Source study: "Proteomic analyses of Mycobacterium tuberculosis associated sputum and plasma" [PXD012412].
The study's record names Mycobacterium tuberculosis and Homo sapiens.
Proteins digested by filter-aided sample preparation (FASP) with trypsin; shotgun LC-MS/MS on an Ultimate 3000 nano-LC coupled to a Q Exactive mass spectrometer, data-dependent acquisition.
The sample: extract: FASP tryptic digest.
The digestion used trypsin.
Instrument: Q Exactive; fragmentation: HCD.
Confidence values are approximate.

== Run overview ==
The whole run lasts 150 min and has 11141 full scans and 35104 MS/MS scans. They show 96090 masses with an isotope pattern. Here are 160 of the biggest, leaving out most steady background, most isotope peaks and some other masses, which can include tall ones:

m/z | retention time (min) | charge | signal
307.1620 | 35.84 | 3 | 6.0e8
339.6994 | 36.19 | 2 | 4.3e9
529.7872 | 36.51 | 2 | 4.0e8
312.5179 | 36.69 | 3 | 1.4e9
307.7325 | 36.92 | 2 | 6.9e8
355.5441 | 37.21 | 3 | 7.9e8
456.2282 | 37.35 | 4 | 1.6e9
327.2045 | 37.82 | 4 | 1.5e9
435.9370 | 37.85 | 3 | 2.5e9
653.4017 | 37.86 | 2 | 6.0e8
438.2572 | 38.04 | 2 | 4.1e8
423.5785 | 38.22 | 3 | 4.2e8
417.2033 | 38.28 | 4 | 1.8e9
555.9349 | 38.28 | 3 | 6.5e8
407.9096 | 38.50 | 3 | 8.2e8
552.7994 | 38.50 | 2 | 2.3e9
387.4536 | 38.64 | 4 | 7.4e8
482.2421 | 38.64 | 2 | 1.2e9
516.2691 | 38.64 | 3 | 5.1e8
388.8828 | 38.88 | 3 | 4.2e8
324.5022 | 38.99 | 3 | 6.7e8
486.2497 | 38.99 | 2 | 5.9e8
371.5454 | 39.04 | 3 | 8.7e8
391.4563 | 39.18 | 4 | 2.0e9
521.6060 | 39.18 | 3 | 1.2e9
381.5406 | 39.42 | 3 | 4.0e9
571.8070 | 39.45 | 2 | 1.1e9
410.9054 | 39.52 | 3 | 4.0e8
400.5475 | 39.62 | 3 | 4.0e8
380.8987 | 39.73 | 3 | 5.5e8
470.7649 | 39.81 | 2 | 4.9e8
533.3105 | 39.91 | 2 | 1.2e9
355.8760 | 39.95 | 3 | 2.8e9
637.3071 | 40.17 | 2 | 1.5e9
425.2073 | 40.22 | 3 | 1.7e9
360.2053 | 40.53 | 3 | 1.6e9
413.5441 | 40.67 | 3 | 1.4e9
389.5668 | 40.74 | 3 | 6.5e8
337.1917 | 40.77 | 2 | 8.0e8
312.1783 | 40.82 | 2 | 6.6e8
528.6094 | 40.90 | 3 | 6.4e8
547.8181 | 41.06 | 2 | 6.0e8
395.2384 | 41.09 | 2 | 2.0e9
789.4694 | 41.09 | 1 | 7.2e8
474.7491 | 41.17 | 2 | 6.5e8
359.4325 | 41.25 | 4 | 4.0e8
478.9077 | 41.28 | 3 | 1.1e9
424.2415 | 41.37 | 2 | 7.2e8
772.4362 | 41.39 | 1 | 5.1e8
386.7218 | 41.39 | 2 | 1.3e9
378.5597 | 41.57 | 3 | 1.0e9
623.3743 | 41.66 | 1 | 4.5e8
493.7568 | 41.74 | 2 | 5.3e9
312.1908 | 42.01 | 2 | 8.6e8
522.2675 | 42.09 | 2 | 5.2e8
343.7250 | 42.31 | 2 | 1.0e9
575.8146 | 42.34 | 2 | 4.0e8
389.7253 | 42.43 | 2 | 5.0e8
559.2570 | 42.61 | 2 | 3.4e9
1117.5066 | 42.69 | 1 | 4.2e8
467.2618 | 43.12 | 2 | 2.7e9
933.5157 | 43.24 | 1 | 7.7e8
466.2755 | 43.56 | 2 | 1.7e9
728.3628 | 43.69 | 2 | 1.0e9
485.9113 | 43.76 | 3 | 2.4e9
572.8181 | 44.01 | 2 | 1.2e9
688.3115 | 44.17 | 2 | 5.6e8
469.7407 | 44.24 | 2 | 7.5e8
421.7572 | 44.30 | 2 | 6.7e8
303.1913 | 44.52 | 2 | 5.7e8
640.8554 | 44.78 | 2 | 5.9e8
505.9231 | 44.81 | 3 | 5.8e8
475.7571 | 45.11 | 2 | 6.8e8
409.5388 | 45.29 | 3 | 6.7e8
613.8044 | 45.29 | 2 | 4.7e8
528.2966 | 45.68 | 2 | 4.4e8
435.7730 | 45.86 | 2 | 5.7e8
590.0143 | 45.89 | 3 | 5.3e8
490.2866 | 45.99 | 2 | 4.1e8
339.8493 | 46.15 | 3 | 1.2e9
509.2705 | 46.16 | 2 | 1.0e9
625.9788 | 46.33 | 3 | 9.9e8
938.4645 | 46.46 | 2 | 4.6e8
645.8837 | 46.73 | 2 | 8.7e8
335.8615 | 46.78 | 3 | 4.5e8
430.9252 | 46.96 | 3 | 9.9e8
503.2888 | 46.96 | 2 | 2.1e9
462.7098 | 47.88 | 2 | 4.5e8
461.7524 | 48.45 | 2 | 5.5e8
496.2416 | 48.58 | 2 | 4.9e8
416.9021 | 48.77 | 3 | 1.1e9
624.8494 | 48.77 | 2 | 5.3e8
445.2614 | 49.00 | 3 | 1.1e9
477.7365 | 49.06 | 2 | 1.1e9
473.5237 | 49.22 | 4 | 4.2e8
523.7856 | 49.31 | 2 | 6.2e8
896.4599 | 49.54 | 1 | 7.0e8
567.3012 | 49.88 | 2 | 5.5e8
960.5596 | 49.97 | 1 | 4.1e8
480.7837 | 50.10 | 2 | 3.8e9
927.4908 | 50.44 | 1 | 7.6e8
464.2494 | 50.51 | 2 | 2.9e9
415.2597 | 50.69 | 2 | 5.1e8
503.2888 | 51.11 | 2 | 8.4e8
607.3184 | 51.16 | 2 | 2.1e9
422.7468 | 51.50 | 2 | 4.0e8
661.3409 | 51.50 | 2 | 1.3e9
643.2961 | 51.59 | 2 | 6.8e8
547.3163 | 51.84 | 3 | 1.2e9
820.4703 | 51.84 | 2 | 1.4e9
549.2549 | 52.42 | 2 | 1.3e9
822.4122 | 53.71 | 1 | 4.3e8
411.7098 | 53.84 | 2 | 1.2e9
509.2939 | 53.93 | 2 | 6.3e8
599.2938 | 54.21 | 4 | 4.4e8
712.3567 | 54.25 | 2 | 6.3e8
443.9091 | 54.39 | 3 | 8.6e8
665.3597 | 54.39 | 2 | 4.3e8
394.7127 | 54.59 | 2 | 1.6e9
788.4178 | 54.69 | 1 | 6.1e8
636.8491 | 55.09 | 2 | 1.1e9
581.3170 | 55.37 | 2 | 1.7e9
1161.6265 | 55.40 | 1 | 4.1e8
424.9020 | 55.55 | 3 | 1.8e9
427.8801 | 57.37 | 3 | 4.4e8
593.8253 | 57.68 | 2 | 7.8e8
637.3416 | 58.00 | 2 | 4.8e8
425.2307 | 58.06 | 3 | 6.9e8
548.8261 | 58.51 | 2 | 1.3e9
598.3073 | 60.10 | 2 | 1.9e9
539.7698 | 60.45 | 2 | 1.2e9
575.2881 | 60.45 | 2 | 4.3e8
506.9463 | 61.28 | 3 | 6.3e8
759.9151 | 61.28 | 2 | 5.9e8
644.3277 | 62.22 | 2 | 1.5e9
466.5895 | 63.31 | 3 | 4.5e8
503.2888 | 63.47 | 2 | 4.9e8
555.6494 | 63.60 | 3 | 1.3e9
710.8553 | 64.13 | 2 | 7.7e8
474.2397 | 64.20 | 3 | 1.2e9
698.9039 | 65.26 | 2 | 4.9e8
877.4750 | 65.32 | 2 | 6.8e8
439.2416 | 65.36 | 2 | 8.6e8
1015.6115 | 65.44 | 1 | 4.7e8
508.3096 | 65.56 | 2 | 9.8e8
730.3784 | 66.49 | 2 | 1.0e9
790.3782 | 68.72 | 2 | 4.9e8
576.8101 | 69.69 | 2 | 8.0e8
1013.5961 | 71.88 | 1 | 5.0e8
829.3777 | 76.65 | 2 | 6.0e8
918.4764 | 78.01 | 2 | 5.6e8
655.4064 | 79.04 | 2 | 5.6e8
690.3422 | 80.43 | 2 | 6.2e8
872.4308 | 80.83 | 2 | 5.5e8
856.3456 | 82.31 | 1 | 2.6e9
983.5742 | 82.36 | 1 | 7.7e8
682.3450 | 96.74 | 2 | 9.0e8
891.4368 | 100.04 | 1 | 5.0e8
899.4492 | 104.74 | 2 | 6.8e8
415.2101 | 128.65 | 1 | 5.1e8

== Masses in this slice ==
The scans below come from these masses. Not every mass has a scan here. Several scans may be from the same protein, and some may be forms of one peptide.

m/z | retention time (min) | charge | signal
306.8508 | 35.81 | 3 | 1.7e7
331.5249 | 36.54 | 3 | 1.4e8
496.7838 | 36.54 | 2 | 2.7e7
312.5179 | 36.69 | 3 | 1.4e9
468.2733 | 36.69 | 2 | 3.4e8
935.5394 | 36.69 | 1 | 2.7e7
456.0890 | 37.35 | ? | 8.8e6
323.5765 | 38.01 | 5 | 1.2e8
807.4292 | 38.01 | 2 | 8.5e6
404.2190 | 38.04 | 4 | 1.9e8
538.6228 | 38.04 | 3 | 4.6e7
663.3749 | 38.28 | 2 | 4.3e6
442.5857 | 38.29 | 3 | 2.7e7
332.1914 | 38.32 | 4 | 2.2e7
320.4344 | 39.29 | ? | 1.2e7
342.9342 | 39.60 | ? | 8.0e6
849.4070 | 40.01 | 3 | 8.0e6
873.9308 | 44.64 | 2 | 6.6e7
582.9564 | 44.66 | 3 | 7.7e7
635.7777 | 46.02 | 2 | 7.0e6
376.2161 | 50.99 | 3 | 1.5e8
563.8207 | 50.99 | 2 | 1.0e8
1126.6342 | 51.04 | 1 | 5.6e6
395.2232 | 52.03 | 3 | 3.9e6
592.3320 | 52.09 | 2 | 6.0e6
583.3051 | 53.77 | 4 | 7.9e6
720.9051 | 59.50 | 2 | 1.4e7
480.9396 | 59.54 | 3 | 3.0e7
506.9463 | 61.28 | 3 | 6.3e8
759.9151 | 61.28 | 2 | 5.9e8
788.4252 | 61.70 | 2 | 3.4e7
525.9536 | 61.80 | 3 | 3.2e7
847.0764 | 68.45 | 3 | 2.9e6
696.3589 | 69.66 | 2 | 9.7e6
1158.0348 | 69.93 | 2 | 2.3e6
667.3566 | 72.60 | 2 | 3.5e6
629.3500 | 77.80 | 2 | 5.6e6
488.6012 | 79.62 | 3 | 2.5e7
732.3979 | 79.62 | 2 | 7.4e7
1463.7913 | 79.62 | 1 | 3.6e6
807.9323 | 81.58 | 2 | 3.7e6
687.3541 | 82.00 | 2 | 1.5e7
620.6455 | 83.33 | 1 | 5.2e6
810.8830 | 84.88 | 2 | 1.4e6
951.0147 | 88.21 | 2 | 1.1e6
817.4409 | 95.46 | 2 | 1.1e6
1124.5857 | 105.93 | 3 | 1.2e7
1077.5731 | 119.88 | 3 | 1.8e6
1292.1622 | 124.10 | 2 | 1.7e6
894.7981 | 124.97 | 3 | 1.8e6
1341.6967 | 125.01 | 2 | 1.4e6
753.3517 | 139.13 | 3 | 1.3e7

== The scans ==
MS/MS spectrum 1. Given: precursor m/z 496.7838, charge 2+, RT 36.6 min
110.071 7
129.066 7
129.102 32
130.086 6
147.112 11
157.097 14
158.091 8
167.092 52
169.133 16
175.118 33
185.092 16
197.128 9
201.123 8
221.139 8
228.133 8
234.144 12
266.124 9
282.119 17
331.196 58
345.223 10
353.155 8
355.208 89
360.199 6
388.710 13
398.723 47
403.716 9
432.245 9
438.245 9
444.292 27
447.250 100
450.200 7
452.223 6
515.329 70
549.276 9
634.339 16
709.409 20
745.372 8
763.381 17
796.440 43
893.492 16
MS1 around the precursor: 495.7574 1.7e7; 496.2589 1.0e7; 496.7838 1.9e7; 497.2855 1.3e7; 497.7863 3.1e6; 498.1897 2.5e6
Candidate peptides:
1. VPSH[+57.0215]AVVAR: good
Explained peaks:
m/z 110.071: Imm-H
m/z 157.097: int(PS-CO)
m/z 158.091: y1-NH3
m/z 169.133: a2
m/z 175.118: y1
m/z 185.092: int(PS)
m/z 197.128: b2
m/z 266.124: int(H[+57.0215]A)
m/z 282.119: int(SH[+57.0215])
m/z 345.223: y3
m/z 353.155: int(SH[+57.0215]A)
m/z 355.208: y6 2+
m/z 398.723: y7 2+
m/z 438.245: y8-H2O 2+
m/z 444.292: y4
m/z 447.250: y8 2+
m/z 452.223: int(SH[+57.0215]AV)
m/z 515.329: y5
m/z 549.276: b5
m/z 709.409: y6
m/z 796.440: y7
m/z 893.492: y8

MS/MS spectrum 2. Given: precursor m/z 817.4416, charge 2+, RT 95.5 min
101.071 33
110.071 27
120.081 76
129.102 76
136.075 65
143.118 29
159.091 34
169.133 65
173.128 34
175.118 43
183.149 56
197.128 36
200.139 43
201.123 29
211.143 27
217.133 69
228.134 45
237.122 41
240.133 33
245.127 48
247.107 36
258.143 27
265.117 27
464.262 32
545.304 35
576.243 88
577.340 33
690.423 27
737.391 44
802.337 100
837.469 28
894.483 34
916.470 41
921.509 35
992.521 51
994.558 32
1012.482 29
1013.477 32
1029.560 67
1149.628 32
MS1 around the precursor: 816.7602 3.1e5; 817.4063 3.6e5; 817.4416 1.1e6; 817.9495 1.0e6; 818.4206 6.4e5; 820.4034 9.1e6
Candidate peptides:
1. YTLNILEEIGGGQKV: good
Explained peaks:
m/z 101.071: Imm-Q
m/z 136.075: Imm-Y
m/z 237.122: a2
m/z 247.107: b2-H2O
m/z 265.117: b2
m/z 545.304: y6
m/z 916.470: y9
m/z 1029.560: y10

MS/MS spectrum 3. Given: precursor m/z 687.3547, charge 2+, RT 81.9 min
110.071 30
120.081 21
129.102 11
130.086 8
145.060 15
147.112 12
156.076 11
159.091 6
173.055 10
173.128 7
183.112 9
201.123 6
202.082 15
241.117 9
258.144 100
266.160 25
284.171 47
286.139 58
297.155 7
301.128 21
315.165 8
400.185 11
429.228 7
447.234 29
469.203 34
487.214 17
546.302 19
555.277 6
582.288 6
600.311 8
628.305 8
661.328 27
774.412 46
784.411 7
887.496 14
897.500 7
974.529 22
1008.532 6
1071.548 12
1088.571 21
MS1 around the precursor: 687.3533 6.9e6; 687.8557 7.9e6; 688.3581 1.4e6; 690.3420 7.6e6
Candidate peptides:
1. GGSFQLN[-17.0265]ELQGLK: speculative
2. GGSFQLNELQ[-17.0265]GLK: speculative
These differ only in where the modification sits.
Explained peaks (top candidate):
m/z 120.081: Imm-F
m/z 129.102: y1-H2O
m/z 130.086: y1-NH3
m/z 147.112: y1
m/z 202.082: b3
m/z 784.411: y7
m/z 897.500: y8
m/z 1008.532: y9-NH3

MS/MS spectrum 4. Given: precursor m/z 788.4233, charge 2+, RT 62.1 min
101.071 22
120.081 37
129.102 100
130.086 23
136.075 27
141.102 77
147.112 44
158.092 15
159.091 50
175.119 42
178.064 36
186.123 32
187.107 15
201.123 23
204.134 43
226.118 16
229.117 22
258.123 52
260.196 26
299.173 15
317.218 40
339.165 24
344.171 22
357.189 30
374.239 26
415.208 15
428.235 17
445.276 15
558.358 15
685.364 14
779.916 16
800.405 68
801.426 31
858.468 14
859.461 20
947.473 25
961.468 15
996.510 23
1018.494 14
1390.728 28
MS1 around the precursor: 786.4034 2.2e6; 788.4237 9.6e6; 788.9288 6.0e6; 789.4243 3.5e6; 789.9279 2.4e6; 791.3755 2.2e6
Candidate peptides:
1. KGGSFQLNE[+57.0215]LQGLK: fair
Explained peaks:
m/z 101.071: Imm-Q
m/z 120.081: Imm-F
m/z 129.102: y1-H2O
m/z 130.086: y1-NH3
m/z 147.112: y1
m/z 186.123: b2
m/z 226.118: b3-NH3
m/z 260.196: y2
m/z 299.173: int(LQG)
m/z 317.218: y3
m/z 445.276: y4
m/z 558.358: y5
m/z 779.916: parent-NH3 2+
m/z 858.468: y7
m/z 1018.494: b9
m/z 1390.728: y12

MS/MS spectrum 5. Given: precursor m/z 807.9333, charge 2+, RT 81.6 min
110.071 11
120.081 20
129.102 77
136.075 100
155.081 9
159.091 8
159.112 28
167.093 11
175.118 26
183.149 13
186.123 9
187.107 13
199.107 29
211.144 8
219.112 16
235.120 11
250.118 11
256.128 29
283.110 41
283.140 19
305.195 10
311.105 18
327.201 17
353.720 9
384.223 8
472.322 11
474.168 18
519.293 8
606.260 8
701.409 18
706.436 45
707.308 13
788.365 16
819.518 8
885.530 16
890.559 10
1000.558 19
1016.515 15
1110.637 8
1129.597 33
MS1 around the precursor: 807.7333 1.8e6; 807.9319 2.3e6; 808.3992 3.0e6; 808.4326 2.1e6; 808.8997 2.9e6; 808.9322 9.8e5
Candidate peptides:
1. SVNGKEDAIWNLLR: good
Explained peaks:
m/z 159.091: Imm-W
m/z 159.112: a2
m/z 175.118: y1
m/z 187.107: b2
m/z 283.140: b3-H2O
m/z 701.409: y5
m/z 885.530: y7
m/z 1000.558: y8
m/z 1129.597: y9

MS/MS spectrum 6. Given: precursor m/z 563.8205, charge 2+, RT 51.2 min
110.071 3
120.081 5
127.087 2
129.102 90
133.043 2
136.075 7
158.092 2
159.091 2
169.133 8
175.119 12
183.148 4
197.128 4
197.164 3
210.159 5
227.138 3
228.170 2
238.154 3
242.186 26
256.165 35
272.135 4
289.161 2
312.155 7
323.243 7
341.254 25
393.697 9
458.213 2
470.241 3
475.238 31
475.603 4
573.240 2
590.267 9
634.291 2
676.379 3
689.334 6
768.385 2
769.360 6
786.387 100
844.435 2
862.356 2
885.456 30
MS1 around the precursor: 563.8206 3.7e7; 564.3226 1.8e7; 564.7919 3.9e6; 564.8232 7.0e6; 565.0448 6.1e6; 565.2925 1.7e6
Candidate peptides:
1. IKVPVDWNR: firm
Explained peaks:
m/z 158.092: y1-NH3
m/z 159.091: Imm-W
m/z 169.133: int(VP-CO)
m/z 175.119: y1
m/z 197.128: int(VP)
m/z 228.170: int(KV)
m/z 242.186: b2
m/z 272.135: y2-NH3
m/z 289.161: y2
m/z 312.155: int(PVD)
m/z 323.243: b3-H2O
m/z 341.254: b3
m/z 393.697: y6 2+
m/z 458.213: y3-NH3
m/z 475.238: y3
m/z 573.240: y4-NH3
m/z 590.267: y4
m/z 689.334: y5
m/z 769.360: y6-NH3
m/z 786.387: y6
m/z 885.456: y7

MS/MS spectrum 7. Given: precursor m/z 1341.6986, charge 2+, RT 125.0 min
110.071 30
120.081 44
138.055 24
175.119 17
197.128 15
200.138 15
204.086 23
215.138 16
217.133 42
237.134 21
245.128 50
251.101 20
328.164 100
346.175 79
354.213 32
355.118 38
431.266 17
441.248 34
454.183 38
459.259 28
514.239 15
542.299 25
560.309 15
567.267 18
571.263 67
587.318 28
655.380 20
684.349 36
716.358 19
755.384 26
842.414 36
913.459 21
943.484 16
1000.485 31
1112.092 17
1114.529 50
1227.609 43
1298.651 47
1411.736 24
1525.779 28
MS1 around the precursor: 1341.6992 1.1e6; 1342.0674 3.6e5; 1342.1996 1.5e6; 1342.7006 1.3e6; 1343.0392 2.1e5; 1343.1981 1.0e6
Candidate peptides:
1. LTPFTIQENLNLALNSASAIGC[+57.0215]HVV: firm
Explained peaks:
m/z 110.071: Imm-H
m/z 120.081: Imm-F
m/z 197.128: b2-H2O
m/z 215.138: b2
m/z 217.133: int(PF-CO)
m/z 237.134: int(HV)
m/z 245.128: int(PF)
m/z 328.164: int(TPF-H2O)
m/z 346.175: int(TPF)
m/z 354.213: y3
m/z 355.118: int(GC[+57.0215]H)
m/z 431.266: a4
m/z 441.248: b4-H2O
m/z 454.183: int(GC[+57.0215]HV)
m/z 459.259: b4
m/z 514.239: y4
m/z 542.299: b5-H2O
m/z 560.309: b5
m/z 571.263: y5
m/z 587.318: int(PFTIQ)
m/z 655.380: b6-H2O
m/z 684.349: y6
m/z 716.358: int(PFTIQE)
m/z 755.384: y7
m/z 842.414: y8
m/z 913.459: y9
m/z 1000.485: y10
m/z 1114.529: y11
m/z 1227.609: y12
m/z 1298.651: y13
m/z 1411.736: y14
m/z 1525.779: y15

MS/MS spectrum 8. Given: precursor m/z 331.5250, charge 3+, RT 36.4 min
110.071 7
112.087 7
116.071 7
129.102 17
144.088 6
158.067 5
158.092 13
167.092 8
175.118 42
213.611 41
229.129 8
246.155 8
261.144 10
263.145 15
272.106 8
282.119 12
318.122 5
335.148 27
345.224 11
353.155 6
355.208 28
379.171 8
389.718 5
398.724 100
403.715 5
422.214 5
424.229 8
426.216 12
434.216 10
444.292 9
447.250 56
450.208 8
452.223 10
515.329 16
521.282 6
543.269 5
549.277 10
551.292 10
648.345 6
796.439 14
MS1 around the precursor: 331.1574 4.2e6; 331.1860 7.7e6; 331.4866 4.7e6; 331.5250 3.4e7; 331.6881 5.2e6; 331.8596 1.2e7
Same neutral mass as scan 1, in a different charge state and at about the same time. The peaks in common include that scan's y1, y3, y4, y5, y6 2+, y7, y7 2+ and y8 2+.
Candidate peptides:
1. VPSH[+57.0215]AVVAR: good
Explained peaks:
m/z 110.071: Imm-H
m/z 112.087: Imm-R-NH3
m/z 158.092: y1-NH3
m/z 175.118: y1
m/z 229.129: y2-NH3
m/z 246.155: y2
m/z 282.119: int(SH[+57.0215])
m/z 345.224: y3
m/z 353.155: int(SH[+57.0215]A)
m/z 355.208: y6 2+
m/z 379.171: int(PSH[+57.0215])
m/z 389.718: y7-H2O 2+
m/z 398.724: y7 2+
m/z 444.292: y4
m/z 447.250: y8 2+
m/z 450.208: int(PSH[+57.0215]A)
m/z 452.223: int(SH[+57.0215]AV)
m/z 515.329: y5
m/z 521.282: a5
m/z 549.277: b5
m/z 648.345: b6
m/z 796.439: y7

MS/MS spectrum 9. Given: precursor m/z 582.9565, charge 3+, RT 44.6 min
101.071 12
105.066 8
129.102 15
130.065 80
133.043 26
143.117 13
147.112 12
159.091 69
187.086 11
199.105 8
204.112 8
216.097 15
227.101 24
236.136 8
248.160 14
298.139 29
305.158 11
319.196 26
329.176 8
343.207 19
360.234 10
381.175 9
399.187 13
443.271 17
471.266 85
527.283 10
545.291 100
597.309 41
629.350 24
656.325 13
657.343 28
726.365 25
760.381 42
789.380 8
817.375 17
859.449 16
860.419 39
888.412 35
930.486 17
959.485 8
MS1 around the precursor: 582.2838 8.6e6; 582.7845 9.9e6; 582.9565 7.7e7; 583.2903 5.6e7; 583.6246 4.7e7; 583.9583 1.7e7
Candidate peptides:
1. RSVQWC[+57.0215]AVSQPEATK: firm
Explained peaks:
m/z 101.071: Imm-Q
m/z 129.102: y1-H2O
m/z 133.043: Imm-C(cam)
m/z 147.112: y1
m/z 159.091: Imm-W
m/z 199.105: int(PE-CO)
m/z 216.097: int(SQ)
m/z 227.101: int(PE)
m/z 236.136: b4 2+
m/z 248.160: y2
m/z 298.139: int(PEA)
m/z 319.196: y3
m/z 329.176: b5 2+
m/z 343.207: b3
m/z 399.187: int(PEAT)
m/z 443.271: a4
m/z 471.266: b4
m/z 527.283: y5-H2O
m/z 545.291: y5
m/z 629.350: a5
m/z 656.325: y6-NH3
m/z 657.343: b5
m/z 760.381: y7
m/z 789.380: a6
m/z 817.375: b6
m/z 859.449: y8
m/z 860.419: a7
m/z 888.412: b7
m/z 930.486: y9

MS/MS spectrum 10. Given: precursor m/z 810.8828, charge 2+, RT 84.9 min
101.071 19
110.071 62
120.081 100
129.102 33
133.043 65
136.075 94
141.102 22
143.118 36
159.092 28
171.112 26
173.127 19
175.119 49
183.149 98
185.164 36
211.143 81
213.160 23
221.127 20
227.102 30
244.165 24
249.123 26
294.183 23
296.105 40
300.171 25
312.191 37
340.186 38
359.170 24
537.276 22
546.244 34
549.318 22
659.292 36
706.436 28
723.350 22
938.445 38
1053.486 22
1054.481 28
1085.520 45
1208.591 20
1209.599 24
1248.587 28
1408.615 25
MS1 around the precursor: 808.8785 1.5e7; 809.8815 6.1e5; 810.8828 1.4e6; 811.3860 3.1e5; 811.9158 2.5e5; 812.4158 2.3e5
Candidate peptides:
1. LVC[+57.0215]YFTNWAQYR: firm
Explained peaks:
m/z 101.071: Imm-Q
m/z 120.081: Imm-F
m/z 133.043: Imm-C(cam)
m/z 136.075: Imm-Y
m/z 159.092: Imm-W
m/z 175.119: y1
m/z 185.164: a2
m/z 213.160: b2
m/z 537.276: y4
m/z 723.350: y5
m/z 938.445: y7
m/z 1085.520: y8
m/z 1248.587: y9
m/z 1408.615: y10

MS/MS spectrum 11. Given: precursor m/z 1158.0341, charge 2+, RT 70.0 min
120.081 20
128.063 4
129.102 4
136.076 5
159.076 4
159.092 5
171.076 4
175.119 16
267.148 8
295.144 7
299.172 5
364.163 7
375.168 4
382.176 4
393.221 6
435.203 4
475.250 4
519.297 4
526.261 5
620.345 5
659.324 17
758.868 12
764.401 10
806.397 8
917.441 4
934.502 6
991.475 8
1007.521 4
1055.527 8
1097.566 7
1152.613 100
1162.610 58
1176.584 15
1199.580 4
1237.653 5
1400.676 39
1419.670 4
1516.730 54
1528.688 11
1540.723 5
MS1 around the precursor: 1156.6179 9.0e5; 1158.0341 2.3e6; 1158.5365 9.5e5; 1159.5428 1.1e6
Candidate peptides:
1. FFSASC[+57.0215]VPGADK[+57.0215]GQFPNLC[+57.0215]R: tentative
Explained peaks:
m/z 120.081: Imm-F
m/z 175.119: y1
m/z 267.148: a2
m/z 295.144: b2
m/z 364.163: b3-H2O
m/z 382.176: b3
m/z 435.203: b4-H2O
m/z 526.261: int(PGADK[+57.0215])
m/z 659.324: y5
m/z 758.868: y13 2+
m/z 806.397: y6
m/z 991.475: y8
m/z 1176.584: y9
m/z 1419.670: y12
m/z 1516.730: y13

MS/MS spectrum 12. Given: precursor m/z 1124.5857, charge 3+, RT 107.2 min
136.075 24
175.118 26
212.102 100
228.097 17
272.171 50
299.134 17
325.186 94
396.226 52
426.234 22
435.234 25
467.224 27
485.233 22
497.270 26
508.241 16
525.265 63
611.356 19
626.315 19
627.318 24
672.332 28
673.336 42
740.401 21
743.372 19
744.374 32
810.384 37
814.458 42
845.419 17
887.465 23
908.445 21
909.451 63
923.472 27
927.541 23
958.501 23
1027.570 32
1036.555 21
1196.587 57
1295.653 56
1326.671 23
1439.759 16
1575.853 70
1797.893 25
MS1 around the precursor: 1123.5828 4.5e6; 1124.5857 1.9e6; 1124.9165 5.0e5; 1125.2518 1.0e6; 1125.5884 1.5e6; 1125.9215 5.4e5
Candidate peptides:
1. DSAIGFSRVPPRIDSGLYLGSGYFTAIQNLR as its M+1 isotope: tentative
Explained peaks:
m/z 136.075: Imm-Y
m/z 175.118: y1
m/z 1196.587: b23-NH3 2+
m/z 1326.671: y12
m/z 1439.759: y13
m/z 1575.853: y29-H2O 2+

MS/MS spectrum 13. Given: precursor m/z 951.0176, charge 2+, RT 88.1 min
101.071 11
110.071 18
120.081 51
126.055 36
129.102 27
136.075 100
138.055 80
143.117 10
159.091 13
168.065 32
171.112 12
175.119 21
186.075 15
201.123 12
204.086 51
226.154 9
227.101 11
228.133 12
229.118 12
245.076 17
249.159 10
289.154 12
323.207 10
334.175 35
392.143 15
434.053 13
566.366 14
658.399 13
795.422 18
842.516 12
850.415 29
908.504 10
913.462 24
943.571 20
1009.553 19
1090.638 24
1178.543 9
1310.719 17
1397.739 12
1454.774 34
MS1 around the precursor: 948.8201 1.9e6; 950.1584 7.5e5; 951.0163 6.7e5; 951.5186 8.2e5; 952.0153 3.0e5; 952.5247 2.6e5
Candidate peptides:
1. GLYLGSGYFTAIQNLRK: firm
Explained peaks:
m/z 101.071: Imm-Q
m/z 120.081: Imm-F
m/z 129.102: y1-H2O
m/z 136.075: Imm-Y
m/z 143.117: a2
m/z 171.112: b2
m/z 334.175: b3
m/z 658.399: y5
m/z 842.516: y7
m/z 943.571: y8
m/z 1090.638: y9
m/z 1310.719: y11
m/z 1397.739: y12
m/z 1454.774: y13

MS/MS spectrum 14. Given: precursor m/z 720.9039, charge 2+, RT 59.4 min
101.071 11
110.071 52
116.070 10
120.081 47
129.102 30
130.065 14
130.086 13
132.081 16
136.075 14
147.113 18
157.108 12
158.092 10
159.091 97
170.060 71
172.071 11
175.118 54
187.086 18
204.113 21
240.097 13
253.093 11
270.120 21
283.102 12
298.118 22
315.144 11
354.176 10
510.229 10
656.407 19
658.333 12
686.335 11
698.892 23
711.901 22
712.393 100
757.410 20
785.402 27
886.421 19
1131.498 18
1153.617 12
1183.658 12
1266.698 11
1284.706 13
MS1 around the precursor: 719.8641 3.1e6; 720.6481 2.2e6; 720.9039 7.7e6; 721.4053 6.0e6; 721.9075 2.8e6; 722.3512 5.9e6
Candidate peptides:
1. RTAGWNVPIGTLR: firm
Explained peaks:
m/z 157.108: y1-H2O
m/z 158.092: y1-NH3
m/z 159.091: Imm-W
m/z 175.118: y1
m/z 315.144: int(AGW)
m/z 656.407: y6
m/z 686.335: b6
m/z 711.901: parent-H2O 2+
m/z 712.393: parent-NH3 2+
m/z 757.410: a7
m/z 785.402: b7
m/z 1153.617: b11
m/z 1183.658: y11
m/z 1266.698: b12
m/z 1284.706: y12

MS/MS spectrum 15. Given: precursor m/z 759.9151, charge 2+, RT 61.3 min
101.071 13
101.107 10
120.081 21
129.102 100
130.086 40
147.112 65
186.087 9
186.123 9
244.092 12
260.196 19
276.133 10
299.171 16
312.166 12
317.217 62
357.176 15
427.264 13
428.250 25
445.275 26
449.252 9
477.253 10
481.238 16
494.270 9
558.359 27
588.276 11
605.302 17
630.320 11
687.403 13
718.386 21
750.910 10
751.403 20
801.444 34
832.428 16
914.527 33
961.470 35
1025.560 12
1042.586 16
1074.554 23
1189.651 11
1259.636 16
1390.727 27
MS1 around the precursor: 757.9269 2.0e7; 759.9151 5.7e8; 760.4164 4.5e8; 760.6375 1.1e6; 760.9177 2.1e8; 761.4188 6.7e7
Candidate peptides:
1. KGGSFQLNELQGLK: firm
Explained peaks:
m/z 101.071: Imm-Q
m/z 101.107: a1
m/z 120.081: Imm-F
m/z 129.102: y1-H2O
m/z 130.086: y1-NH3
m/z 147.112: y1
m/z 186.087: int(QG)
m/z 186.123: b2
m/z 244.092: int(NE)
m/z 260.196: y2
m/z 276.133: int(FQ)
m/z 299.171: int(LQG)
m/z 312.166: b4-H2O
m/z 317.217: y3
m/z 357.176: int(LNE)
m/z 427.264: y4-H2O
m/z 428.250: y4-NH3
m/z 445.275: y4
m/z 449.252: y8-NH3 2+
m/z 481.238: b9 2+
m/z 558.359: y5
m/z 588.276: b6-NH3
m/z 605.302: b6
m/z 630.320: b12 2+
m/z 687.403: y6
m/z 718.386: b7
m/z 750.910: parent-H2O 2+
m/z 751.403: parent-NH3 2+
m/z 801.444: y7
m/z 832.428: b8
m/z 914.527: y8
m/z 961.470: b9
m/z 1025.560: y9-NH3
m/z 1042.586: y9
m/z 1074.554: b10
m/z 1189.651: y10
m/z 1259.636: b12
m/z 1390.727: y13

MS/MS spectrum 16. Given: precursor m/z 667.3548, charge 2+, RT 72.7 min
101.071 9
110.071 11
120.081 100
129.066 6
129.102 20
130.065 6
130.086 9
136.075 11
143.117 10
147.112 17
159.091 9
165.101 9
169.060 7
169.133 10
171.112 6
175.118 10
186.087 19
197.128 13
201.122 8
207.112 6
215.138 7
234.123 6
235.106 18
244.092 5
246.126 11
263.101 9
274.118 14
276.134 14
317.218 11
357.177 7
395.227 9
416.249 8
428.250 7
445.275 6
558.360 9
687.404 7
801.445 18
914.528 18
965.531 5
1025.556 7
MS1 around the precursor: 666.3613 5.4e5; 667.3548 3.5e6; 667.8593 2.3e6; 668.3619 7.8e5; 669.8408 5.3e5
Compared with scan 15, this peptide measures about 185.12 Da lighter. Shared peaks include that scan's y1, y3, y4, y5, y6, y7 and y8.
Candidate peptides:
1. GSFQLNELQGLK: firm
Explained peaks:
m/z 101.071: Imm-Q
m/z 120.081: Imm-F
m/z 129.102: y1-H2O
m/z 130.086: y1-NH3
m/z 143.117: int(GL-CO)
m/z 147.112: y1
m/z 171.112: int(GL)
m/z 186.087: int(QG)
m/z 207.112: int(SF-CO)
m/z 235.106: int(SF)
m/z 244.092: int(NE)
m/z 274.118: b3-H2O
m/z 276.134: int(FQ)
m/z 317.218: y3
m/z 357.177: int(LNE)
m/z 428.250: y4-NH3
m/z 445.275: y4
m/z 558.360: y5
m/z 687.404: y6
m/z 801.445: y7
m/z 914.528: y8
m/z 1025.556: y9-NH3

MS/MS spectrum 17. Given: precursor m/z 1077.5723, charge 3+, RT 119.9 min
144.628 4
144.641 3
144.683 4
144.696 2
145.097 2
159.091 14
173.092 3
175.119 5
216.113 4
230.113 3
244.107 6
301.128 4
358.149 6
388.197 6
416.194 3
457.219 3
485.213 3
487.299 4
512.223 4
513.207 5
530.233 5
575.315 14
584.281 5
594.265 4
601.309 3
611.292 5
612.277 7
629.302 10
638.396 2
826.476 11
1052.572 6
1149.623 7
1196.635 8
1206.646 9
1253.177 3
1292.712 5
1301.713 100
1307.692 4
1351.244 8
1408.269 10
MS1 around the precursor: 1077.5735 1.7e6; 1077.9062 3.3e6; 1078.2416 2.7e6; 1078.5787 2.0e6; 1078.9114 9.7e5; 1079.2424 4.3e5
Candidate peptides:
1. TAGWNVPIGTLRPFLNWTGPPEPIEAAVAR: good
Explained peaks:
m/z 145.097: a2
m/z 159.091: Imm-W
m/z 173.092: b2
m/z 175.119: y1
m/z 216.113: int(GW-CO)
m/z 230.113: b3
m/z 244.107: int(GW)
m/z 301.128: int(WN)
m/z 358.149: int(GWN)
m/z 388.197: a4
m/z 416.194: b4
m/z 457.219: int(GWNV)
m/z 487.299: y5
m/z 512.223: b5-H2O
m/z 513.207: b5-NH3
m/z 530.233: b5
m/z 575.315: y11 2+
m/z 601.309: a6
m/z 611.292: b6-H2O
m/z 612.277: b6-NH3
m/z 629.302: b6
m/z 638.396: int(PIGTLR)
m/z 826.476: y8
m/z 1052.572: y10
m/z 1149.623: y11
m/z 1196.635: y22 2+
m/z 1206.646: y12
m/z 1253.177: y23 2+
m/z 1292.712: y24-H2O 2+
m/z 1301.713: y24 2+
m/z 1307.692: y13
m/z 1351.244: y25 2+
m/z 1408.269: y26 2+

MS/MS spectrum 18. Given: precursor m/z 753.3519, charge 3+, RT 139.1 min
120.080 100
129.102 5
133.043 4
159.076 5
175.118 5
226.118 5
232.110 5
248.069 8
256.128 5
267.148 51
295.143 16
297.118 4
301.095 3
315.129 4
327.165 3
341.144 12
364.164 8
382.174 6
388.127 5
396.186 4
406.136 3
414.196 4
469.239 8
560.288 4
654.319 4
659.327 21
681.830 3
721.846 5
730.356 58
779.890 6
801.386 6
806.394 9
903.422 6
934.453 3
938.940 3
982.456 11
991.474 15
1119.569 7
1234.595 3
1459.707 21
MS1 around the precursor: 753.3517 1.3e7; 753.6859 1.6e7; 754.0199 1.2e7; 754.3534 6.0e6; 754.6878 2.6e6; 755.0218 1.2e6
Candidate peptides:
1. FFSASC[+57.0215]VPGADKGQFPNLC[+57.0215]R: firm
Explained peaks:
m/z 120.080: Imm-F
m/z 133.043: Imm-C(cam)
m/z 159.076: int(SA)
m/z 175.118: y1
m/z 226.118: int(PGA)
m/z 248.069: int(SC[+57.0215])
m/z 267.148: a2
m/z 295.143: b2
m/z 341.144: int(PGAD)
m/z 364.164: b3-H2O
m/z 382.174: b3
m/z 406.136: int(SASC[+57.0215])
m/z 469.239: int(PGADK)
m/z 560.288: y9 2+
m/z 659.327: y5
m/z 681.830: y12 2+
m/z 721.846: y13-NH3 2+
m/z 730.356: y13 2+
m/z 779.890: y14 2+
m/z 806.394: y6
m/z 903.422: y16 2+
m/z 934.453: y7
m/z 938.940: y17 2+
m/z 982.456: y18 2+
m/z 991.474: y8
m/z 1119.569: y9
m/z 1234.595: y10
m/z 1459.707: y13

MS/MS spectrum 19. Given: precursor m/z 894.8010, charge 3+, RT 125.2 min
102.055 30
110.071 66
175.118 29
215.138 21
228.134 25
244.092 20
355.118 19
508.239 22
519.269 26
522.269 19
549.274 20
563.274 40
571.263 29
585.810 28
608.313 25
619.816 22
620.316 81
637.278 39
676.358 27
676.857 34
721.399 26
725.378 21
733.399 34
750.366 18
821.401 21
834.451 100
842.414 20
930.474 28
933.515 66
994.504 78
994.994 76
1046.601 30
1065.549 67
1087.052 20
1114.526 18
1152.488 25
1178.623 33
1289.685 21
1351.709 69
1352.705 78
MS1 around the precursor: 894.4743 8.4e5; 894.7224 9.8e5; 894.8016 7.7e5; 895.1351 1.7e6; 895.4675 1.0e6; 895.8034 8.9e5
The same neutral mass as scan 7, at another charge and at about the same time. The peaks in common include that scan's b2, y5, y8 and y11.
Candidate peptides:
1. LTPFTIQENLNLALNSASAIGC[+57.0215]HVV: tentative
Explained peaks:
m/z 102.055: Imm-E
m/z 110.071: Imm-H
m/z 215.138: b2
m/z 571.263: y5
m/z 842.414: y8
m/z 1114.526: y11

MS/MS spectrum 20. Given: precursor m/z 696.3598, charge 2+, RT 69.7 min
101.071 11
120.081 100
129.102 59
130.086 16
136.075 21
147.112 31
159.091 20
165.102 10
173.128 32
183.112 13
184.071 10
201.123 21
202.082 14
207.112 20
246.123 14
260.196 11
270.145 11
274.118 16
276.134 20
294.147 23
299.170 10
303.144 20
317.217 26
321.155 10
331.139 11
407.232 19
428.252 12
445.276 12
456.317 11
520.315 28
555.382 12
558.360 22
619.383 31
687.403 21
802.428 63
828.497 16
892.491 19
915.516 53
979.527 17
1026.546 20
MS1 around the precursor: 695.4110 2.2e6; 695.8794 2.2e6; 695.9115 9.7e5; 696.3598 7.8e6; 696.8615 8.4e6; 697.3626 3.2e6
Compared with scan 16, this peptide measures about 58.01 Da heavier. Shared peaks include that scan's y1, y3, y4, y5 and y6.
Candidate peptides:
1. GGSFQLN[+0.9840]ELQGLK: firm
Explained peaks:
m/z 101.071: Imm-Q
m/z 120.081: Imm-F
m/z 129.102: y1-H2O
m/z 130.086: y1-NH3
m/z 147.112: y1
m/z 184.071: b3-H2O
m/z 202.082: b3
m/z 260.196: y2
m/z 276.134: int(FQ)
m/z 299.170: int(LQG)
m/z 317.217: y3
m/z 331.139: b4-H2O
m/z 428.252: y4-NH3
m/z 445.276: y4
m/z 558.360: y5
m/z 687.403: y6
m/z 802.428: y7
m/z 915.516: y8
m/z 1026.546: y9-NH3

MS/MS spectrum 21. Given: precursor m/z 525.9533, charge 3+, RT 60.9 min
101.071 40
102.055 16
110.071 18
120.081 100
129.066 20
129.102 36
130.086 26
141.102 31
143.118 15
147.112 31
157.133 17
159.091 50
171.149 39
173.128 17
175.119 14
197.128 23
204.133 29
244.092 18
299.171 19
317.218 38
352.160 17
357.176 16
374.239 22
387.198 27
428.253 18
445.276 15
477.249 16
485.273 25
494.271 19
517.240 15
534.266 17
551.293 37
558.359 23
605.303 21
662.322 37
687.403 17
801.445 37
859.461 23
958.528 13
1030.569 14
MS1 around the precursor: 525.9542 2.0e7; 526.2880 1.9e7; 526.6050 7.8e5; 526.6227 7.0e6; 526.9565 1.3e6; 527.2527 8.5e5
Candidate peptides: none found

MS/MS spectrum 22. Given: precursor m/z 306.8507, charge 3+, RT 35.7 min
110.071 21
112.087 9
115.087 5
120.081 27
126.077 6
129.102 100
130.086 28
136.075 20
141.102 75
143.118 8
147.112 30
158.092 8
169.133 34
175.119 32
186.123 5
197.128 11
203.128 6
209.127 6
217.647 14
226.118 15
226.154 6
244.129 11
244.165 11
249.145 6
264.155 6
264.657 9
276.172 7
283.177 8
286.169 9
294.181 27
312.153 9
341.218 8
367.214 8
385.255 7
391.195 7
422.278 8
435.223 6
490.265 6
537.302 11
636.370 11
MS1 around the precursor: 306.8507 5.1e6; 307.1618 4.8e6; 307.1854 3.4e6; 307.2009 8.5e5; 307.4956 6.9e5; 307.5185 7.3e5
Candidate peptides: unassigned

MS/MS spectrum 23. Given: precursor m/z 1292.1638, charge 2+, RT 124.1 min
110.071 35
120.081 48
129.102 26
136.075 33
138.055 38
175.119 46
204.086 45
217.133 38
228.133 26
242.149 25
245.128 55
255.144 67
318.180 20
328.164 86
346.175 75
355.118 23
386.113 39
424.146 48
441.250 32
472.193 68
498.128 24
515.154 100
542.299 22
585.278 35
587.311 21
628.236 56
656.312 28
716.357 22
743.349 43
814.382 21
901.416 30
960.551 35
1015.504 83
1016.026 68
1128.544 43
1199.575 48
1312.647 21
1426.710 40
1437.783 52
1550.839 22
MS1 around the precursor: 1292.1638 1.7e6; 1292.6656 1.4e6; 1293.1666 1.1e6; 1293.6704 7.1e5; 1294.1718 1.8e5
Relative to scan 7, the neutral mass is about 99.07 Da lighter. Moved by the same mass: that scan's y3 to 255.144 (y2 here), y5 to 472.193 (y4 here), y6 to 585.278 (y5 here), y7 to 656.312 (y6 here), y8 to 743.349 (y7 here).
Candidate peptides:
1. LTPFTIQENLNLALNSASAIGC[+57.0215]HV: good
Explained peaks:
m/z 110.071: Imm-H
m/z 120.081: Imm-F
m/z 242.149: int(AIG)
m/z 255.144: y2
m/z 328.164: int(TPF-H2O)
m/z 346.175: int(TPF)
m/z 355.118: int(GC[+57.0215]H)
m/z 441.250: b4-H2O
m/z 472.193: y4
m/z 542.299: b5-H2O
m/z 585.278: y5
m/z 587.311: int(PFTIQ)
m/z 656.312: y6
m/z 716.357: int(PFTIQE)
m/z 743.349: y7
m/z 814.382: y8
m/z 901.416: y9
m/z 1128.544: y11
m/z 1199.575: y12
m/z 1312.647: y13
m/z 1426.710: y14
m/z 1437.783: b13-H2O
m/z 1550.839: b14-H2O

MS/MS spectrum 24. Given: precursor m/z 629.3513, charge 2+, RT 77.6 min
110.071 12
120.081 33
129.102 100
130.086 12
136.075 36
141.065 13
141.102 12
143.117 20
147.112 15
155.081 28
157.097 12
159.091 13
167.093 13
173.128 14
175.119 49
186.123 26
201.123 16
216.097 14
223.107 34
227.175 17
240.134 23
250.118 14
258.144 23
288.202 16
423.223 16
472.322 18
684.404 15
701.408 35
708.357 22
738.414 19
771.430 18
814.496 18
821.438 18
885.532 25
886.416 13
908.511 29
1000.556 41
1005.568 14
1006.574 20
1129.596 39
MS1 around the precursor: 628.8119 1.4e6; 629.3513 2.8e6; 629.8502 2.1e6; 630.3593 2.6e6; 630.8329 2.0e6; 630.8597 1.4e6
Relative to scan 5, the neutral mass is about 357.16 Da lighter. Shared peaks include that scan's y1, y5, y7, y8 and y9.
Candidate peptides:
1. KEDAIWNLLR: firm
Explained peaks:
m/z 159.091: Imm-W
m/z 175.119: y1
m/z 240.134: b2-H2O
m/z 258.144: b2
m/z 288.202: y2
m/z 701.408: y5
m/z 814.496: y6
m/z 885.532: y7
m/z 1000.556: y8
m/z 1129.596: y9

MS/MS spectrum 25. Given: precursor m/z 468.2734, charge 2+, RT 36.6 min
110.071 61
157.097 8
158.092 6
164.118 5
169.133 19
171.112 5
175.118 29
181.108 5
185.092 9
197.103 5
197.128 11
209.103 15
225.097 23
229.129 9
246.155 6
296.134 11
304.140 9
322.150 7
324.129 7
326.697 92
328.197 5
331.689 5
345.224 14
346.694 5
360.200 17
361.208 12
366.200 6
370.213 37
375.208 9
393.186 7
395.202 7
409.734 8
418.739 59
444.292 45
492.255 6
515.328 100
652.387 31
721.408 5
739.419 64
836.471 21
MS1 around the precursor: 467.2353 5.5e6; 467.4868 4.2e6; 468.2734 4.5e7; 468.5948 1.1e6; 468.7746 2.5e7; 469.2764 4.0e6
Relative to scan 1, this peptide measures about 57.02 Da lighter. Shared peaks include that scan's b2, y1, y3, y4 and y5. Shifted by that mass, divided by the ion's charge: that scan's b5 to 492.255, y6 to 652.387, y6 2+ to 326.697, y7 to 739.419, y7 2+ to 370.213.
Candidate peptides:
1. VPSHAVVAR: firm
Explained peaks:
m/z 110.071: Imm-H
m/z 157.097: int(PS-CO)
m/z 158.092: y1-NH3
m/z 169.133: a2
m/z 171.112: int(AV)
m/z 175.118: y1
m/z 181.108: int(HA-CO)
m/z 185.092: int(PS)
m/z 197.103: int(SH-CO)
m/z 197.128: b2
m/z 209.103: int(HA)
m/z 225.097: int(SH)
m/z 229.129: y2-NH3
m/z 246.155: y2
m/z 296.134: int(SHA)
m/z 304.140: int(PSH-H2O)
m/z 322.150: int(PSH)
m/z 326.697: y6 2+
m/z 328.197: y3-NH3
m/z 345.224: y3
m/z 361.208: y7-H2O 2+
m/z 370.213: y7 2+
m/z 393.186: int(PSHA)
m/z 395.202: int(SHAV)
m/z 409.734: y8-H2O 2+
m/z 418.739: y8 2+
m/z 444.292: y4
m/z 492.255: b5
m/z 515.328: y5
m/z 652.387: y6
m/z 721.408: y7-H2O
m/z 739.419: y7
m/z 836.471: y8

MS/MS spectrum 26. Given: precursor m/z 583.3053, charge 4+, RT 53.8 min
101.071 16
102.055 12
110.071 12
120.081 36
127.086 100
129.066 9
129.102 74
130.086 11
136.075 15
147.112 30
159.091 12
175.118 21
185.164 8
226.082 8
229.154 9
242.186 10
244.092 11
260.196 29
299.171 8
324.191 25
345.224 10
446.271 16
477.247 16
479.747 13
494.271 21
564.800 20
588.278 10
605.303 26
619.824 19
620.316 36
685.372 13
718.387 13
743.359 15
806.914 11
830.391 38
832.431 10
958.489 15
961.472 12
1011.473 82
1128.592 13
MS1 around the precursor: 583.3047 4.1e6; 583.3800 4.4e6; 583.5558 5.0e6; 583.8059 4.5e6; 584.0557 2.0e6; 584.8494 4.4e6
Compared with scan 15, this peptide measures about 811.38 Da heavier. Shared peaks include that scan's b6, b7, b8 and b9. Moved by the same mass: scan 15's y1 to 958.489 (y8 here), y3 to 1128.592 (y10 here).
Candidate peptides:
1. KGGSFQLNELQGLKSC[+57.0215]HTGLR: firm
Explained peaks:
m/z 101.071: Imm-Q
m/z 102.055: Imm-E
m/z 110.071: Imm-H
m/z 120.081: Imm-F
m/z 175.118: y1
m/z 226.082: int(NE-H2O)
m/z 242.186: int(LK)
m/z 244.092: int(NE)
m/z 299.171: int(LQG)
m/z 345.224: y3
m/z 446.271: y4
m/z 477.247: b5
m/z 479.747: y8 2+
m/z 564.800: y10 2+
m/z 588.278: b6-NH3
m/z 605.303: b6
m/z 619.824: y11-H2O 2+
m/z 620.316: y11-NH3 2+
m/z 685.372: y12 2+
m/z 718.387: b7
m/z 743.359: y6
m/z 806.914: y14 2+
m/z 830.391: y7
m/z 832.431: b8
m/z 958.489: y8
m/z 961.472: b9
m/z 1128.592: y10

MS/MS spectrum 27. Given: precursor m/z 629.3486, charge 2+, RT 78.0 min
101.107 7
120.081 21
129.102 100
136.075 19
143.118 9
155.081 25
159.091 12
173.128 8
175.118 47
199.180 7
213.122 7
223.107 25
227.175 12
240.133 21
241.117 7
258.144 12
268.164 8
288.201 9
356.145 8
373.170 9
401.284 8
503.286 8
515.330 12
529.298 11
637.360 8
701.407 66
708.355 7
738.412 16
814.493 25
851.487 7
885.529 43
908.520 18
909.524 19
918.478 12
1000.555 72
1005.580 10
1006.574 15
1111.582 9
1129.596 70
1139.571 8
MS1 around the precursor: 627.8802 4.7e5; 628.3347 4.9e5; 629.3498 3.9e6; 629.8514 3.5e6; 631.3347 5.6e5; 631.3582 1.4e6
The same precursor as scan 24 and at about the same time. The peaks in common include that scan's b2, y1, y2, y5, y6, y7, y8 and y9.
Candidate peptides:
1. KEDAIWNLLR: firm
Explained peaks:
m/z 101.107: a1
m/z 159.091: Imm-W
m/z 175.118: y1
m/z 199.180: int(LL-CO)
m/z 227.175: int(LL)
m/z 240.133: b2-H2O
m/z 241.117: b2-NH3
m/z 258.144: b2
m/z 288.201: y2
m/z 356.145: b3-NH3
m/z 373.170: b3
m/z 401.284: y3
m/z 515.330: y4
m/z 701.407: y5
m/z 814.493: y6
m/z 885.529: y7
m/z 1000.555: y8
m/z 1111.582: y9-H2O
m/z 1129.596: y9

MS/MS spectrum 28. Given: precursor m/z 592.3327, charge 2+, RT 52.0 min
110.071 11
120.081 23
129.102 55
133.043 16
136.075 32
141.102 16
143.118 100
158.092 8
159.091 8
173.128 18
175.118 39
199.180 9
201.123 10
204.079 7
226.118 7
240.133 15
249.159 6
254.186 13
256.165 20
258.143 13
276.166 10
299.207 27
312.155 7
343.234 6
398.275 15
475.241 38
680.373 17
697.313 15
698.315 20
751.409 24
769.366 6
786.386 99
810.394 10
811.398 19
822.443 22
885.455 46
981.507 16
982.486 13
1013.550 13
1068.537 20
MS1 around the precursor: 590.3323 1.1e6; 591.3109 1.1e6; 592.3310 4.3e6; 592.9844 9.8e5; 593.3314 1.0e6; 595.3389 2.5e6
Relative to scan 6, this peptide measures about 57.02 Da heavier. Shared peaks include scan 6's y1, y3, y6 and y7. Moved by the same mass: that scan's b2 to 299.207, b3 to 398.275.
Candidate peptides:
1. [+57.0215]-IKVPVDWNR: good
Explained peaks:
m/z 143.118: a1
m/z 158.092: y1-NH3
m/z 159.091: Imm-W
m/z 175.118: y1
m/z 299.207: b2
m/z 312.155: int(PVD)
m/z 398.275: b3
m/z 475.241: y3
m/z 769.366: y6-NH3
m/z 786.386: y6
m/z 885.455: y7
m/z 1013.550: y8

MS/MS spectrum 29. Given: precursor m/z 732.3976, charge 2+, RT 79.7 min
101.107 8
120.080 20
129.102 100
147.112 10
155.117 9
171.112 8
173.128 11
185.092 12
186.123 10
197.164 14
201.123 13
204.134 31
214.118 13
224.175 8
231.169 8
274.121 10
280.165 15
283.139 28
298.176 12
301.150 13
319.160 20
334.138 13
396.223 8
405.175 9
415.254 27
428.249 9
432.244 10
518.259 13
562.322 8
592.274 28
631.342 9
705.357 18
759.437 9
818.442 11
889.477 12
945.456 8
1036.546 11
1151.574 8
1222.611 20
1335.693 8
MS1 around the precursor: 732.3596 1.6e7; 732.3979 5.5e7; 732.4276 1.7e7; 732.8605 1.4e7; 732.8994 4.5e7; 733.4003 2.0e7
Candidate peptides:
1. KLADFALLC[+57.0215]LDGK: firm
Explained peaks:
m/z 101.107: a1
m/z 120.080: Imm-F
m/z 129.102: y1-H2O
m/z 147.112: y1
m/z 186.123: y2-H2O
m/z 204.134: y2
m/z 224.175: b2-H2O
m/z 274.121: int(LC[+57.0215])
m/z 301.150: y3-H2O
m/z 319.160: y3
m/z 334.138: int(ADF)
m/z 405.175: int(ADFA)
m/z 428.249: b4
m/z 432.244: y4
m/z 592.274: y5
m/z 705.357: y6
m/z 759.437: b7
m/z 818.442: y7
m/z 889.477: y8
m/z 1036.546: y9
m/z 1151.574: y10
m/z 1222.611: y11
m/z 1335.693: y12

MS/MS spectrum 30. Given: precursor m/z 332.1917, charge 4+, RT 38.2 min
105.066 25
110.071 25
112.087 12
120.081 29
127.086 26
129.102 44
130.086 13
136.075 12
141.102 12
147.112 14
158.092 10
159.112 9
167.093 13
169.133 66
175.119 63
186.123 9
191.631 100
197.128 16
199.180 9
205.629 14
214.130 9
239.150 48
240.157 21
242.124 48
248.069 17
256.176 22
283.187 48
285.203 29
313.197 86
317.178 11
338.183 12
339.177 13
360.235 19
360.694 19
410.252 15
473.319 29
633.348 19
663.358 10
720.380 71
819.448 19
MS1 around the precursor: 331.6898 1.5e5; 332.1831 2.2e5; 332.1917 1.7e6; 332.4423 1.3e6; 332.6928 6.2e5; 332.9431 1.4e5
Candidate peptides:
1. VRGPPVSC[+57.0215]IK[+57.0215]R: good
Explained peaks:
m/z 112.087: Imm-R-NH3
m/z 120.081: b2-NH3 2+
m/z 158.092: y1-NH3
m/z 169.133: int(PV-CO)
m/z 175.119: y1
m/z 197.128: int(PV)
m/z 205.629: b4 2+
m/z 214.130: int(RG)
m/z 239.150: b2-NH3
m/z 248.069: int(SC[+57.0215])
m/z 256.176: b2
m/z 285.203: a3
m/z 313.197: b3
m/z 317.178: y4 2+
m/z 360.235: y2
m/z 360.694: y5 2+
m/z 410.252: b4
m/z 473.319: y3
m/z 633.348: y4
m/z 720.380: y5
m/z 819.448: y6

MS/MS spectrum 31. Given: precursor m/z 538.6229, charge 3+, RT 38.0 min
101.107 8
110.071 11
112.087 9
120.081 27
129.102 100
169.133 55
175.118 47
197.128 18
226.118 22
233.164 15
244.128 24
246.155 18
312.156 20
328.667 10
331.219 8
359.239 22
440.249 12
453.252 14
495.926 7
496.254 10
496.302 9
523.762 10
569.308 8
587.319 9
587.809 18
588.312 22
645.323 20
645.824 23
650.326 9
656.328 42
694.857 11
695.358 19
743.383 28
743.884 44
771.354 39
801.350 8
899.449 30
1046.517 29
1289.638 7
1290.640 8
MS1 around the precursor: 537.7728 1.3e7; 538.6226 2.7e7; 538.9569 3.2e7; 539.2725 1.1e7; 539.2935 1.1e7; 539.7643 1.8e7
Candidate peptides:
1. KPVDKFKDC[+57.0215]HLAR: firm
Explained peaks:
m/z 101.107: a1
m/z 110.071: Imm-H
m/z 112.087: Imm-R-NH3
m/z 120.081: Imm-F
m/z 169.133: int(PV-CO)
m/z 175.118: y1
m/z 197.128: int(PV)
m/z 244.128: int(DK)
m/z 246.155: y2
m/z 312.156: int(PVD)
m/z 328.667: y5 2+
m/z 359.239: y3
m/z 440.249: b4
m/z 495.926: y12 3+
m/z 496.302: y4
m/z 523.762: y8 2+
m/z 587.319: int(PVDKF)
m/z 587.809: y9 2+
m/z 588.312: y9 2+ iso1
m/z 645.323: y10 2+
m/z 645.824: y10 2+ iso1
m/z 656.328: y5
m/z 694.857: y11 2+
m/z 695.358: y11 2+ iso1
m/z 743.383: y12 2+
m/z 743.884: y12 2+ iso1
m/z 771.354: y6
m/z 899.449: y7
m/z 1046.517: y8
m/z 1289.638: y10
m/z 1290.640: y10 iso1

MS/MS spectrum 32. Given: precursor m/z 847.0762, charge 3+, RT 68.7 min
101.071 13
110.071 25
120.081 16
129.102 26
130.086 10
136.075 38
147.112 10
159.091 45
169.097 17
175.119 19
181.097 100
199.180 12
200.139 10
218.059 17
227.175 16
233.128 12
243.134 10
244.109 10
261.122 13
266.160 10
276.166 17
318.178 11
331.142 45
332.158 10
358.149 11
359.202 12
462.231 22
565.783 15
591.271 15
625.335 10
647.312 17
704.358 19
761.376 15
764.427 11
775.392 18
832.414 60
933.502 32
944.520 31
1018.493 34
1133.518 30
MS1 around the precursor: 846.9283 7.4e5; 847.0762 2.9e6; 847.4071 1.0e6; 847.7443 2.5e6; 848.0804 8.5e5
Candidate peptides:
1. YPALHKPENQDIDWGALEGETR: firm
Explained peaks:
m/z 101.071: Imm-Q
m/z 110.071: Imm-H
m/z 136.075: Imm-Y
m/z 159.091: Imm-W
m/z 169.097: int(PA)
m/z 175.119: y1
m/z 233.128: a2
m/z 243.134: int(LE)
m/z 244.109: int(WG)
m/z 261.122: b2
m/z 266.160: int(HK)
m/z 276.166: y2
m/z 332.158: b3
m/z 462.231: y4
m/z 591.271: y5
m/z 647.312: b11 2+
m/z 704.358: y6
m/z 761.376: b13 2+
m/z 775.392: y7
m/z 832.414: y8
m/z 1018.493: y9
m/z 1133.518: y10

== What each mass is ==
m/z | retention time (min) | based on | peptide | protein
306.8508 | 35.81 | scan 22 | unassigned | -
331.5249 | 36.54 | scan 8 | VPSH[+57.0215]AVVAR | LTF
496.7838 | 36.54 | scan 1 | VPSH[+57.0215]AVVAR | LTF
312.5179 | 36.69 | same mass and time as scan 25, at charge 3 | VPSHAVVAR | LTF
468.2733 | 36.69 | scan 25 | VPSHAVVAR | LTF
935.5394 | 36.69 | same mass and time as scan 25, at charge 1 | VPSHAVVAR | LTF
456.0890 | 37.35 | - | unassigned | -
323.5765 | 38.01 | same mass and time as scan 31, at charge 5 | KPVDKFKDC[+57.0215]HLAR | LTF
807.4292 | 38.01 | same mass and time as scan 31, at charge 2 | KPVDKFKDC[+57.0215]HLAR | LTF
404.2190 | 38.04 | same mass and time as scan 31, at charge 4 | KPVDKFKDC[+57.0215]HLAR | LTF
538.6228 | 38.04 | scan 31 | KPVDKFKDC[+57.0215]HLAR | LTF
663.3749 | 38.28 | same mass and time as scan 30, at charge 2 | VRGPPVSC[+57.0215]IK[+57.0215]R | LTF
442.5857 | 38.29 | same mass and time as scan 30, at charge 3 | VRGPPVSC[+57.0215]IK[+57.0215]R | LTF
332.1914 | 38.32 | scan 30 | VRGPPVSC[+57.0215]IK[+57.0215]R | LTF
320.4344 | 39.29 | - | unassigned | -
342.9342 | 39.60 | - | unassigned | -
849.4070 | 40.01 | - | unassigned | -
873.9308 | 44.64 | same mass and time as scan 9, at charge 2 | RSVQWC[+57.0215]AVSQPEATK | LTF
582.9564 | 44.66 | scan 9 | RSVQWC[+57.0215]AVSQPEATK | LTF
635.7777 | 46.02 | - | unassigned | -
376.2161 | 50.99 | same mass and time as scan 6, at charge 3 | IKVPVDWNR | LCP1
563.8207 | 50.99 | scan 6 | IKVPVDWNR | LCP1
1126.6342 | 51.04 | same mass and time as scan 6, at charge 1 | IKVPVDWNR | LCP1
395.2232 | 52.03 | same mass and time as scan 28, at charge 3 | [+57.0215]-IKVPVDWNR | LCP1
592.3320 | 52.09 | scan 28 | [+57.0215]-IKVPVDWNR | LCP1
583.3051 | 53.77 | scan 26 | KGGSFQLNELQGLKSC[+57.0215]HTGLR | LTF
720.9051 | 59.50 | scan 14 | RTAGWNVPIGTLR | LTF
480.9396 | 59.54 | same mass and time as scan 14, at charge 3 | RTAGWNVPIGTLR | LTF
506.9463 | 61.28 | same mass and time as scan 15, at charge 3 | KGGSFQLNELQGLK | LTF
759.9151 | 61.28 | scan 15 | KGGSFQLNELQGLK | LTF
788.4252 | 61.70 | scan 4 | KGGSFQLNE[+57.0215]LQGLK (uncertain) | LTF, if the peptide is right
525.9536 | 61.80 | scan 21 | unassigned | -
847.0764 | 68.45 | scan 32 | YPALHKPENQDIDWGALEGETR | LCP1
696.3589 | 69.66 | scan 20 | GGSFQLN[+0.9840]ELQGLK | LTF
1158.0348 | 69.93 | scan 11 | FFSASC[+57.0215]VPGADK[+57.0215]GQFPNLC[+57.0215]R (only a guess) | LTF, if the peptide is right
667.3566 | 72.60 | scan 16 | GSFQLNELQGLK | LTF
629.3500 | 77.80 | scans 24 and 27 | KEDAIWNLLR | LTF
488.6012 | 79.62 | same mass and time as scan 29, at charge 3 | KLADFALLC[+57.0215]LDGK | LTF
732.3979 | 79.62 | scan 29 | KLADFALLC[+57.0215]LDGK | LTF
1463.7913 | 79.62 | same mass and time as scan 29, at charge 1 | KLADFALLC[+57.0215]LDGK | LTF
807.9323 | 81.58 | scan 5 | SVNGKEDAIWNLLR | LTF
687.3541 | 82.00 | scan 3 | GGSFQLN[-17.0265]ELQGLK (only a guess) | LTF, if the peptide is right
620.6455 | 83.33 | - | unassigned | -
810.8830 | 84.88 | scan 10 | LVC[+57.0215]YFTNWAQYR | CHIT1
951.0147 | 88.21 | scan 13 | GLYLGSGYFTAIQNLRK | LTF
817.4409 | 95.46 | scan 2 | YTLNILEEIGGGQKV | LCP1
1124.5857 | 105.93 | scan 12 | DSAIGFSRVPPRIDSGLYLGSGYFTAIQNLR as its M+1 isotope (uncertain) | LTF, if the peptide is right
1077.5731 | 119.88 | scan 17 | TAGWNVPIGTLRPFLNWTGPPEPIEAAVAR | LTF
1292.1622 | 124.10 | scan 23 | LTPFTIQENLNLALNSASAIGC[+57.0215]HV | LCP1
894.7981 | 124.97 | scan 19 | LTPFTIQENLNLALNSASAIGC[+57.0215]HVV (uncertain) | LCP1, if the peptide is right
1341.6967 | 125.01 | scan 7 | LTPFTIQENLNLALNSASAIGC[+57.0215]HVV | LCP1
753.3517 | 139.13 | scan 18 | FFSASC[+57.0215]VPGADKGQFPNLC[+57.0215]R | LTF

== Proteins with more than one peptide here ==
- Scans 1, 5, 8, 9, 13, 14, 15, 16, 17, 18, 20, 24, 25, 26, 27, 29, 30 and 31: 15 peptides of Lactotransferrin (LTF, P02788). These scans cover residues 23-37, 48-58, 119-190, 256-291, 336-352 and 586-598 of its 710 residues. Scans 3, 4, 11 and 12 may belong here too.
- Scans 2, 6, 7, 23, 28 and 32: 5 peptides of Plastin-2 (LCP1, P13796). These scans cover residues 185-209, 374-395, 433-441 and 502-516 of its 627 residues. Scan 19 may belong here too.